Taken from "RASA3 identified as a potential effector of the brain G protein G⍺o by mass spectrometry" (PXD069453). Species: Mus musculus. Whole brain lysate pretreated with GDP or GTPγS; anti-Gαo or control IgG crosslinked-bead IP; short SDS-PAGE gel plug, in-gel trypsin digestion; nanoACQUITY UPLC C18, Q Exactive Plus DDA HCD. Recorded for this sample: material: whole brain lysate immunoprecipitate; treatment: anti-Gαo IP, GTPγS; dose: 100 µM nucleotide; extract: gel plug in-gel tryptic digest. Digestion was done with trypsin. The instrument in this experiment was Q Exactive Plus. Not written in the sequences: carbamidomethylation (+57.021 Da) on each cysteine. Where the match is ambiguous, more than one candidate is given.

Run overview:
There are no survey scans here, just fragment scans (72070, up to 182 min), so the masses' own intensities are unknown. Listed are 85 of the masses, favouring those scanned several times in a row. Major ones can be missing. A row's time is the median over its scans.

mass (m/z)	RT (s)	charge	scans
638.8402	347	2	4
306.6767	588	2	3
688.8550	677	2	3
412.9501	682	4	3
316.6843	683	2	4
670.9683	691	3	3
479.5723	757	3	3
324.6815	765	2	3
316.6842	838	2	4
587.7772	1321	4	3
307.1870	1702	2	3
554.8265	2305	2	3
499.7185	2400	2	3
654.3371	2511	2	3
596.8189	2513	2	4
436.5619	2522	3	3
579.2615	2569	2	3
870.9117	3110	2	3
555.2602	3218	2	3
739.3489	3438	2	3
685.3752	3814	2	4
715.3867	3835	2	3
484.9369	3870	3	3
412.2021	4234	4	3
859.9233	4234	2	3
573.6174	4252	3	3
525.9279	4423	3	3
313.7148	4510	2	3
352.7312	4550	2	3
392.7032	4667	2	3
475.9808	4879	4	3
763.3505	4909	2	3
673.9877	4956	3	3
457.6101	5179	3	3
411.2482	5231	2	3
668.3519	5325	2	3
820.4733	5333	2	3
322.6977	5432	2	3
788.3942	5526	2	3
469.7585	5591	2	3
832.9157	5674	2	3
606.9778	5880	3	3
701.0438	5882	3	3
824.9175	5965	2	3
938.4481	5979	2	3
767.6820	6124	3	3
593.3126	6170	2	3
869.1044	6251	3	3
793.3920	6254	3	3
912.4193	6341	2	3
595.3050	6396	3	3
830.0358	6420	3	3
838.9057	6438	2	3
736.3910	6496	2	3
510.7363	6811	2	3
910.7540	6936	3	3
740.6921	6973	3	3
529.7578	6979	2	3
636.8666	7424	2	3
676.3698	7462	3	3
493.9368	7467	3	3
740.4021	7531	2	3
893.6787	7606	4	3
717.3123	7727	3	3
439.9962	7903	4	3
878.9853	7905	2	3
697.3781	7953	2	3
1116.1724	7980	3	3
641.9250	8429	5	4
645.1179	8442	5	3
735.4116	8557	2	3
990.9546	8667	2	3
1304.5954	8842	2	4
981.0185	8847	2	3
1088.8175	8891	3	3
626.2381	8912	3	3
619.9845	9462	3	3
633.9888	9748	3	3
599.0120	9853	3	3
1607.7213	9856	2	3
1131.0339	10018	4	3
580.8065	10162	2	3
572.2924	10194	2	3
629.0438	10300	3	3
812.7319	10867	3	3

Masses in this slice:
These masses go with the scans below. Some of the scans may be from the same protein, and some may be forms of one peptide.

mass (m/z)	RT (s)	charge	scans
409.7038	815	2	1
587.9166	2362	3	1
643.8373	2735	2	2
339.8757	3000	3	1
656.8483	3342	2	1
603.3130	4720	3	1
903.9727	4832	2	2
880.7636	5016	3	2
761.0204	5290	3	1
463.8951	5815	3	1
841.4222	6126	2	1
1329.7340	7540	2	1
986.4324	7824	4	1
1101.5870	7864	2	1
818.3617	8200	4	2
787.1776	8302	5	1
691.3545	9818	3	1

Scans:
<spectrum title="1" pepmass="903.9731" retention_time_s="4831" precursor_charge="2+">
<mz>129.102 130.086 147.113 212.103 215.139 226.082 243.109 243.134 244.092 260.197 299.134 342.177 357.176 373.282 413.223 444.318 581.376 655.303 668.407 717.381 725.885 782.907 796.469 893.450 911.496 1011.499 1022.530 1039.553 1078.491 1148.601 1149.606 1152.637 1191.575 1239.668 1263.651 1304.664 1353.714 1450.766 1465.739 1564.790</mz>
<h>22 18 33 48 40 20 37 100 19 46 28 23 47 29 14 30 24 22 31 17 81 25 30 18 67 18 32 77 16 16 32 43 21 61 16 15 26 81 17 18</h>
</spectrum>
Ranking:
1. IENPNSLQDQSHALLK 0.99
Protein: Ankyrin-2 (Ank2, Q8C8R3)
Ions assigned: y1 +K = 147.11 | y2 +L = 260.20 | y3 +L = 373.28 | y4 +A = 444.32 | y5 +H = 581.38 | y6 +S = 668.41 | y7 +Q = 796.47 | y8 +D = 911.50 | y9 +Q = 1039.55 | y10 +L = 1152.64 | y11 +S = 1239.67 | y12 +N = 1353.71 | y13 +P = 1450.77 | y13²⁺ = 725.89 | y14²⁺ +N = 782.91 | b2 +IE = 243.13 | b3 +N = 357.18 | b6 +PNS = 655.30 | y1-H2O = 129.10 | y1-NH3 = 130.09 | y9-NH3 = 1022.53 | a2 = 215.14 | int(NP) = 212.10 | int(EN-H2O) = 226.08 | int(EN) = 244.09 | int(PNS) = 299.13

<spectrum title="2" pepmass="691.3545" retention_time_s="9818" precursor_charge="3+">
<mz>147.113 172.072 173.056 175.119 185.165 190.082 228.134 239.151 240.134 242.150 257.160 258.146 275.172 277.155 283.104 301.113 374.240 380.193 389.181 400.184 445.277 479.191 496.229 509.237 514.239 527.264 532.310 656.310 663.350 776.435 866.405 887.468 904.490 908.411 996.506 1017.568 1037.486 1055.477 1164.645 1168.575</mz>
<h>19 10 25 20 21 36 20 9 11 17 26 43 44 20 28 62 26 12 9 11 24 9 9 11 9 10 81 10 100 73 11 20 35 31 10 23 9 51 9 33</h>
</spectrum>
Ranking:
1. N(+0.98)GQVELHEFLQLMSAVQK 0.95
Protein: Glycerol-3-phosphate dehydrogenase, mitochondrial (Gpd2, Q64521)
Ions assigned: y1 +K = 147.11 | y2 +Q = 275.17 | y3 +V = 374.24 | y4 +A = 445.28 | y5 +S = 532.31 | y6 +M = 663.35 | y7 +L = 776.44 | y8 +Q = 904.49 | y9 +L = 1017.57 | y10 +F = 1164.65 | b2 +N(+0.98)G = 173.06 | b3 +Q = 301.11 | b4 +V = 400.18 | b8 = 908.41 | b9 +F = 1055.48 | b10 +L = 1168.58 | y2-H2O = 257.16 | y2-NH3 = 258.15 | y8-NH3 = 887.47 | b3-H2O = 283.10 | int(QV) = 228.13 | int(LQ) = 242.15 | int(ELH) = 380.19 | int(ELHE) = 509.24 | int(LHEF) = 527.26

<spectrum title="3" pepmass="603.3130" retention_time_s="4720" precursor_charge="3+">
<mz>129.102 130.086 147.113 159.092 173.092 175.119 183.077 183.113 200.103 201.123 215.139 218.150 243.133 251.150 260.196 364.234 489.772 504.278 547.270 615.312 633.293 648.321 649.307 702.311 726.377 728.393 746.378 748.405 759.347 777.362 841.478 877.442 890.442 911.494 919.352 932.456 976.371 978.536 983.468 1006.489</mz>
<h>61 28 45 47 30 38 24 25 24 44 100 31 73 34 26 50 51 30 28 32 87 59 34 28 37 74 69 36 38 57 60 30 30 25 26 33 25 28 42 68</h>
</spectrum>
Ranking:
1. IENPN(+0.98)SLQDQSHALLK 0.50
2. IENPNSLQ(+0.98)DQSHALLK 0.35
The site of the modification is ambiguous.
Protein: Ankyrin-2 (Ank2, Q8C8R3), if the peptide is right
Ions assigned for the first candidate: y1 +K = 147.11 | y2 +L = 260.20 | y8 = 911.49 | y13²⁺ = 726.38 | b2 +IE = 243.13 | y1-H2O = 129.10 | y1-NH3 = 130.09 | a2 = 215.14

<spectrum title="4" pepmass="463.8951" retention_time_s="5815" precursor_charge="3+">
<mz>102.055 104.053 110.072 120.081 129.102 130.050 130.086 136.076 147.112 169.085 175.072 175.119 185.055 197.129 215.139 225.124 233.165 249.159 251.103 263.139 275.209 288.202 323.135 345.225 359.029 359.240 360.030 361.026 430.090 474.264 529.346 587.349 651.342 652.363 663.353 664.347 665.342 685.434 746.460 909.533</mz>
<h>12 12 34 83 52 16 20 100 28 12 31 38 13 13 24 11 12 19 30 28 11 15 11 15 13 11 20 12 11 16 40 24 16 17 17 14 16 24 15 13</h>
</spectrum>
Ranking:
1. DSDYYNMLLKK 0.90
Protein: AP-2 complex subunit beta (Ap2b1, Q9DBG3)
Ions assigned: y1 +K = 147.11 | y2 +K = 275.21 | y6 = 746.46 | y7 +Y = 909.53 | y1-H2O = 129.10 | y1-NH3 = 130.09 | b2-H2O = 185.06 | a2 = 175.07 | imm. M = 104.05 | imm. Y = 136.08

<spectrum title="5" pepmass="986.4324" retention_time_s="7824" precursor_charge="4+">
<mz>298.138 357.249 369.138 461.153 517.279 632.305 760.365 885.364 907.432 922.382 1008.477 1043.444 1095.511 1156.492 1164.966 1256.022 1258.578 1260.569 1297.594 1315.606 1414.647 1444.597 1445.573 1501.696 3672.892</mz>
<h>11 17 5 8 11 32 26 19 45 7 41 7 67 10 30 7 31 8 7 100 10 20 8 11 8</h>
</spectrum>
Ranking:
1. EQEASKESESSDHPPMVSEEDISVGYSTFQDCLPK 0.90
Protein: Ankyrin-2 (Ank2, Q8C8R3)
Ions assigned: y3 +LPK = 357.25 | y4 +C = 517.28 | y5 +D = 632.31 | y6 +Q = 760.37 | y7 +F = 907.43 | y8 +T = 1008.48 | y9 +S = 1095.51 | y10 +Y = 1258.58 | y11 +G = 1315.61 | y13 +SV = 1501.70 | b16²⁺ = 885.36 | b21²⁺ = 1164.97 | y11-H2O = 1297.59 | b3-H2O = 369.14 | b23-H2O²⁺ = 1256.02 | int(SEED) = 461.15

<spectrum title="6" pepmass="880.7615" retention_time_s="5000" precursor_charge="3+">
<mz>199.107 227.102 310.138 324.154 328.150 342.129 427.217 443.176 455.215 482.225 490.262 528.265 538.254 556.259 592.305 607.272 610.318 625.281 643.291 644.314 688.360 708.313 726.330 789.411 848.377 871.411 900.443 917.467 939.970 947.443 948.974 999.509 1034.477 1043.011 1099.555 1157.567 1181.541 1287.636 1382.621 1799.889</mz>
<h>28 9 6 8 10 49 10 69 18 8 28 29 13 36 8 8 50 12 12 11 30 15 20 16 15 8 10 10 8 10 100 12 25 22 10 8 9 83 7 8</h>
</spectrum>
Ranking:
1. TPEDISTPPEGTKPCLQTPVTSER 0.90
Protein: Ankyrin-2 (Ank2, Q8C8R3)
Ions assigned: y6 = 688.36 | y7 +T = 789.41 | y8 +Q = 917.47 | y11 +PCL = 1287.64 | y11²⁺ = 644.31 | y16 = 1799.89 | y16²⁺ = 900.44 | y17²⁺ +P = 948.97 | y19²⁺ +ST = 1043.01 | y20²⁺ +I = 1099.56 | b2 +TP = 199.11 | b3 +E = 328.15 | b4 +D = 443.18 | b5 +I = 556.26 | b6 +S = 643.29 | y17-H2O²⁺ = 939.97 | b3-H2O = 310.14 | b5-H2O = 538.25 | b6-H2O = 625.28 | b7-H2O = 726.33 | a5 = 528.27 | int(PE) = 227.10 | int(PPE) = 324.15 | int(PED) = 342.13 | int(PEDI) = 455.22 | int(PPEGT) = 482.23 | int(PPEGTK) = 610.32

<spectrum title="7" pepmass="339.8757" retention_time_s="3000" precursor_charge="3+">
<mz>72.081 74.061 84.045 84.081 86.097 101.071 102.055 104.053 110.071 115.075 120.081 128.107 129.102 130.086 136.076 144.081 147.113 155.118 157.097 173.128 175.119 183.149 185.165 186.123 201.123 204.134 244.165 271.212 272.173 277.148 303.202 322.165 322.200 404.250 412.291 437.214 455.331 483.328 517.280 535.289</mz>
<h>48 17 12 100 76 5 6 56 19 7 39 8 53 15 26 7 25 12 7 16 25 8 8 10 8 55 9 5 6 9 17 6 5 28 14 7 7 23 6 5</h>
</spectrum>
Ranking:
1. KVIAAMTVGK 0.99
Protein: AP-2 complex subunit beta (Ap2b1, Q9DBG3)
Ions assigned: y1 +K = 147.11 | y1²⁺ = 74.06 | y2 +G = 204.13 | y3 +V = 303.20 | y4 +T = 404.25 | y5 +M = 535.29 | b4 = 412.29 | b5 +A = 483.33 | y1-H2O = 129.10 | y1-NH3 = 130.09 | y2-H2O = 186.12 | y5-H2O = 517.28 | a5 = 455.33 | int(VG) = 157.10 | int(TV-CO) = 173.13 | int(TV) = 201.12 | imm. V = 72.08 | imm. K-NH3 = 84.08 | imm. L/I = 86.10 | imm. M = 104.05

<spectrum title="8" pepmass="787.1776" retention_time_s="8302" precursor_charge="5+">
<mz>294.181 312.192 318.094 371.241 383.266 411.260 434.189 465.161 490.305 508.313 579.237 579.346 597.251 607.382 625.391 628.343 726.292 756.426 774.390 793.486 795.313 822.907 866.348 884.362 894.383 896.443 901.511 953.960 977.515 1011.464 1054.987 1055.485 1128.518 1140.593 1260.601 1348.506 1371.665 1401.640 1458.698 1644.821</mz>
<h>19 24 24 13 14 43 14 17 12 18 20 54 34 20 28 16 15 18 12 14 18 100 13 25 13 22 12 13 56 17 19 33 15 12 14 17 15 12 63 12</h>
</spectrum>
Ranking:
1. TLPTLVPAPPSAEDESAFSDDFPSSLDEDSKEGGAKPK 0.90
Protein: Ankyrin-2 (Ank2, Q8C8R3)
Ions assigned: y9 = 901.51 | y12 +DED = 1260.60 | y15²⁺ +SSL = 774.39 | y16 +P = 1644.82 | y16²⁺ = 822.91 | y17²⁺ +F = 896.44 | y18²⁺ +D = 953.96 | y19²⁺ +D = 1011.46 | y20²⁺ +S = 1054.99 | y21²⁺ +F = 1128.52 | b3 +TLP = 312.19 | b6 +TLV = 625.39 | b8 +PA = 793.49 | b3-H2O = 294.18 | b5-H2O = 508.31 | b6-H2O = 607.38 | int(SDD) = 318.09 | int(PTLV) = 411.26 | int(FSDD) = 465.16 | int(PPSAED) = 597.25 | y20²⁺+i = 1055.49

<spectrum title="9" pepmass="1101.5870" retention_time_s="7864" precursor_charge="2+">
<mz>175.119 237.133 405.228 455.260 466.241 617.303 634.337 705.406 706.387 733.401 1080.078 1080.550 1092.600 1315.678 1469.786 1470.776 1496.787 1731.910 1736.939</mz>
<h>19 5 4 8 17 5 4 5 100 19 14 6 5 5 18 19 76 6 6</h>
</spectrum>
Ranking:
1. (-17.03)-QTPRPAVPGPVGQLDFSPVTR 0.90
Protein: Ankyrin-2 (Ank2, Q8C8R3)
Ions assigned: y1 +R = 175.12 | y6 = 706.39 | y14 = 1469.79 | y17 +PAV = 1736.94 | b4 = 466.24 | b6 +PA = 634.34 | b7 +V = 733.40 | b15 = 1496.79 | y4-NH3 = 455.26 | b6-NH3 = 617.30 | a7 = 705.41 | p-H2O²⁺ = 1092.60

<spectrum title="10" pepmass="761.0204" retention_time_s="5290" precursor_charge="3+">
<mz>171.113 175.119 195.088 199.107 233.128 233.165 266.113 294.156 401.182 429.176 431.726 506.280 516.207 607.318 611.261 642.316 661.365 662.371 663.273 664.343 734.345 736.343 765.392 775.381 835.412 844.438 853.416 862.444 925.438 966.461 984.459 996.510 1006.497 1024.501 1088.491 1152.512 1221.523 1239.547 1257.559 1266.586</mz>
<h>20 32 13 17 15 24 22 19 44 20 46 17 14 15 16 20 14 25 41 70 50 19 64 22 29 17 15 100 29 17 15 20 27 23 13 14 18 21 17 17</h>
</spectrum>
Ranking: no peptide assigned

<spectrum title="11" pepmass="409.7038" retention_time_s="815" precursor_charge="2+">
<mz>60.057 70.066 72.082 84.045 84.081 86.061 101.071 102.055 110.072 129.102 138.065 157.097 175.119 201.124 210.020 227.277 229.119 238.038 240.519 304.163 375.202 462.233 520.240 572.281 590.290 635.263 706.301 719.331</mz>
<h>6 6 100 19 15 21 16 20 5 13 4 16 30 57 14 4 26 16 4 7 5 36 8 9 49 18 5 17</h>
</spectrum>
Ranking:
1. VEQSAER 0.99
Protein: AP-2 complex subunit beta (Ap2b1, Q9DBG3) (or a close relative)
Ions assigned: y1 +R = 175.12 | y2 +E = 304.16 | y3 +A = 375.20 | y4 +S = 462.23 | y5 +Q = 590.29 | y6 +E = 719.33 | b2 +VE = 229.12 | y5-H2O = 572.28 | a2 = 201.12 | imm. V = 72.08 | imm. E-H2O = 84.05 | imm. Q = 101.07 | imm. E = 102.06

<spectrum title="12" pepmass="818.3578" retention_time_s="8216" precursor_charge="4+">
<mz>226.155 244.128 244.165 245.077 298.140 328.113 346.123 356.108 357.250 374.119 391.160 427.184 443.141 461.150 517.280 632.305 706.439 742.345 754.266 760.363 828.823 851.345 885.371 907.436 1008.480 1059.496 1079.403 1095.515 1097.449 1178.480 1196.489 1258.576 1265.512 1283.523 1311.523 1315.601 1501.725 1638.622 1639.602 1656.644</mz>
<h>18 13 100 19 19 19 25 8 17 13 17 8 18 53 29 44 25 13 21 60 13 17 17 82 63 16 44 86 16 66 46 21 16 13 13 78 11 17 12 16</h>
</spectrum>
Compared with scan 5, this peptide measures about 672.30 Da lighter. Recurring here: that scan's y4, y5, y6, y7, y8, y9, y10 and y11. Shifted by that mass, divided by the ion's charge: that scan's b21²⁺ to 828.82 (b15²⁺ here).
Ranking:
1. ESESSDHPPMVSEEDISVGYSTFQDCLPK 0.99
Protein: Ankyrin-2 (Ank2, Q8C8R3)
Ions assigned: y2 +PK = 244.17 | y3 +L = 357.25 | y4 +C = 517.28 | y5 +D = 632.31 | y6 +Q = 760.36 | y7 +F = 907.44 | y8 +T = 1008.48 | y9 +S = 1095.52 | y10 +Y = 1258.58 | y11 +G = 1315.60 | b3 +ESE = 346.12 | b11 = 1196.49 | b12 +S = 1283.52 | b15 +EED = 1656.64 | b15²⁺ = 828.82 | b16²⁺ +I = 885.37 | y2-H2O = 226.16 | b3-H2O = 328.11 | b7-H2O = 754.27 | b10-H2O = 1079.40 | b11-H2O = 1178.48 | b12-H2O = 1265.51 | b15-H2O = 1638.62 | int(SVG) = 244.13 | int(ED) = 245.08 | int(EED-H2O) = 356.11 | int(EED) = 374.12 | int(FQD) = 391.16 | int(SEED) = 461.15

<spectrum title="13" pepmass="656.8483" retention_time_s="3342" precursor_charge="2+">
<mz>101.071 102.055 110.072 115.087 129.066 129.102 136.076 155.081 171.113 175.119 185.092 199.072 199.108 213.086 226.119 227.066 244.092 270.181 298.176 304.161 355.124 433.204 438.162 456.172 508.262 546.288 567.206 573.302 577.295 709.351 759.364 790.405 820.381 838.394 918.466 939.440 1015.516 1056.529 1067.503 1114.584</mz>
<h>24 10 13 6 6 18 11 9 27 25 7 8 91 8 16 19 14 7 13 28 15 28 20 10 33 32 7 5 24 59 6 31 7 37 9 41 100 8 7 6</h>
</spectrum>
Ranking:
1. (+26.02)-TAVPQGQETLSR 0.30
Protein: Ankyrin-2 (Ank2, Q8C8R3), if the peptide is right
Ions assigned: y1 +R = 175.12 | y7 = 790.41 | y8 +Q = 918.47 | y9 +P = 1015.52 | y9²⁺ = 508.26 | y10 +V = 1114.58 | b2 +(+26.02)-TA = 199.11 | b3 +V = 298.18 | b8-NH3 = 820.38 | a2 = 171.11 | a3 = 270.18 | int(PQ) = 226.12 | imm. Q = 101.07 | imm. E = 102.06

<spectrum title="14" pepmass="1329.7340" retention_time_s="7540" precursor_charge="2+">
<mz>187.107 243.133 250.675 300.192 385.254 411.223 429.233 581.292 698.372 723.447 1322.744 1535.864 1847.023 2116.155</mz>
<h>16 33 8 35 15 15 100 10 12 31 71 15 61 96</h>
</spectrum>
Ranking:
1. SVIEIPTAPVDNVPSAESKPQIPIR selected as M+1 0.90
Protein: Ankyrin-2 (Ank2, Q8C8R3)
Ions assigned: y3 +PIR = 385.25 | y6 +PQI = 723.45 | y12 = 1322.74 | y14 +NV = 1535.86 | y17 +PVD = 1847.02 | y20 +PTA = 2116.16 | b2 +SV = 187.11 | b3 +I = 300.19 | b4 +E = 429.23 | b4-H2O = 411.22 | int(IE) = 243.13 | int(PTAPVD) = 581.29

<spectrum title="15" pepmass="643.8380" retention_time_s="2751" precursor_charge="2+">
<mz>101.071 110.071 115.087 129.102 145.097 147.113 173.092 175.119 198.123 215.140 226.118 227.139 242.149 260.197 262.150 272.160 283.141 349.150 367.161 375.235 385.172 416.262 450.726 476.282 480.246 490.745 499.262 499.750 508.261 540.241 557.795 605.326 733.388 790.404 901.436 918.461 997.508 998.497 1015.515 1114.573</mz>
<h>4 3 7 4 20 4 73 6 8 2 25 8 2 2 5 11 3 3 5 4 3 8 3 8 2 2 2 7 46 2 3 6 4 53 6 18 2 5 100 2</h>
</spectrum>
Ranking:
1. TAVPQGQETLSR 0.99
Protein: Ankyrin-2 (Ank2, Q8C8R3)
Ions assigned: y1 +R = 175.12 | y2 +S = 262.15 | y3 +L = 375.24 | y4 +T = 476.28 | y5 +E = 605.33 | y6 +Q = 733.39 | y7 +G = 790.40 | y8 +Q = 918.46 | y9 +P = 1015.52 | y9²⁺ = 508.26 | y10²⁺ +V = 557.80 | b2 +TA = 173.09 | b3 +V = 272.16 | y8-NH3 = 901.44 | y8-H2O²⁺ = 450.73 | y9-H2O = 997.51 | y9-NH3 = 998.50 | y9-NH3²⁺ = 499.75 | b5-NH3 = 480.25 | a2 = 145.10 | int(PQ-CO) = 198.12 | int(TL) = 215.14 | int(PQ) = 226.12 | int(PQG) = 283.14 | int(PQGQE) = 540.24 | imm. Q = 101.07

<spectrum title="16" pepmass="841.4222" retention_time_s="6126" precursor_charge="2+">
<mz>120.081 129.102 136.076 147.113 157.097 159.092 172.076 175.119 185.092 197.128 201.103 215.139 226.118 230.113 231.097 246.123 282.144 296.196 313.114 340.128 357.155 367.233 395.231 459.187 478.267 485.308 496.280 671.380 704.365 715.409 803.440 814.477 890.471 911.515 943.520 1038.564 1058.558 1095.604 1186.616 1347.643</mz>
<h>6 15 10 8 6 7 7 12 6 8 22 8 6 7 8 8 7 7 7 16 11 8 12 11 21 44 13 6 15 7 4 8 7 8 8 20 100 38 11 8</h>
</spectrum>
Ranking:
1. (+42.01)-TEWQPSPTDIPLQK 0.25
Protein: Ankyrin-2 (Ank2, Q8C8R3), if the peptide is right
Ions assigned: y1 +K = 147.11 | y4 +PLQ = 485.31 | y8 = 911.52 | y10 +PS = 1095.60 | b3 +(+42.01)-TEW = 459.19 | y1-H2O = 129.10 | int(PSP) = 282.14 | imm. W = 159.09

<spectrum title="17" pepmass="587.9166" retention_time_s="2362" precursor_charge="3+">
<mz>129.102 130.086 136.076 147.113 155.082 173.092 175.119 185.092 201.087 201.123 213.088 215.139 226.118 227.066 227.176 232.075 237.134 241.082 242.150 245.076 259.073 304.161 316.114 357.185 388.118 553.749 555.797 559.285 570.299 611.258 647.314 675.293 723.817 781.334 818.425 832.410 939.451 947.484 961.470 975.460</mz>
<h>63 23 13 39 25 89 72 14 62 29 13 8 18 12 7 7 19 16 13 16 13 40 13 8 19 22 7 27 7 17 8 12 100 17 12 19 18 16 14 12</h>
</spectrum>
Ranking:
1. AEDPQDEQERMEER 0.99
Protein: Ankyrin-2 (Ank2, Q8C8R3)
Ions assigned: y1 +R = 175.12 | y2 +E = 304.16 | y8²⁺ = 553.75 | y9²⁺ +D = 611.26 | y10²⁺ +Q = 675.29 | y11²⁺ +P = 723.82 | y12²⁺ +D = 781.33 | b2 +AE = 201.09 | b3 +D = 316.11 | a2 = 173.09 | int(DP-CO) = 185.09 | int(DP) = 213.09 | int(PQ) = 226.12 | int(ED-H2O) = 227.07 | int(ED) = 245.08

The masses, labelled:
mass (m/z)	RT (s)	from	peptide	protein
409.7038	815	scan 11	VEQSAER	Ap2b1 (or a close relative)
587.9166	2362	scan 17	AEDPQDEQERMEER	Ank2
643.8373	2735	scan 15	TAVPQGQETLSR	Ank2
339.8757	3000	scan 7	KVIAAMTVGK	Ap2b1
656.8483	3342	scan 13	(+26.02)-TAVPQGQETLSR (only a guess)	Ank2, if the peptide is right
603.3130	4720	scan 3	IENPN(+0.98)SLQDQSHALLK (only a guess)	Ank2, if the peptide is right
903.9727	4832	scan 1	IENPNSLQDQSHALLK	Ank2
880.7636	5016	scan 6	TPEDISTPPEGTKPCLQTPVTSER	Ank2
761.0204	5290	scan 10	not assigned	-
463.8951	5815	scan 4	DSDYYNMLLKK	Ap2b1
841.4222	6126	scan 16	(+42.01)-TEWQPSPTDIPLQK (only a guess)	Ank2, if the peptide is right
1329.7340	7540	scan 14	SVIEIPTAPVDNVPSAESKPQIPIR selected as M+1	Ank2
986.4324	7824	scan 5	EQEASKESESSDHPPMVSEEDISVGYSTFQDCLPK	Ank2
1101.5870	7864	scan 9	(-17.03)-QTPRPAVPGPVGQLDFSPVTR	Ank2
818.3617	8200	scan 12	ESESSDHPPMVSEEDISVGYSTFQDCLPK	Ank2
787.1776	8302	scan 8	TLPTLVPAPPSAEDESAFSDDFPSSLDEDSKEGGAKPK	Ank2
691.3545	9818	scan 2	N(+0.98)GQVELHEFLQLMSAVQK	Gpd2

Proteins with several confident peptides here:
- Scans 1, 5, 6, 8, 9, 12, 14, 15 and 17: 9 peptides of Ankyrin-2 (Ank2, Q8C8R3). These scans cover residues 3196-3216, 3236-3298, 3324-3335, 3512-3525, 3556-3571, 3647-3681 and 3739-3762 of its 3898 residues. Scans 3, 13 and 16 may belong here too.
- Scans 4, 7 and 11: 3 peptides of AP-2 complex subunit beta (Ap2b1, Q9DBG3). These scans cover residues 36-45, 273-283 and 384-390 of its 937 residues. 1 of the peptides could also come from a close relative.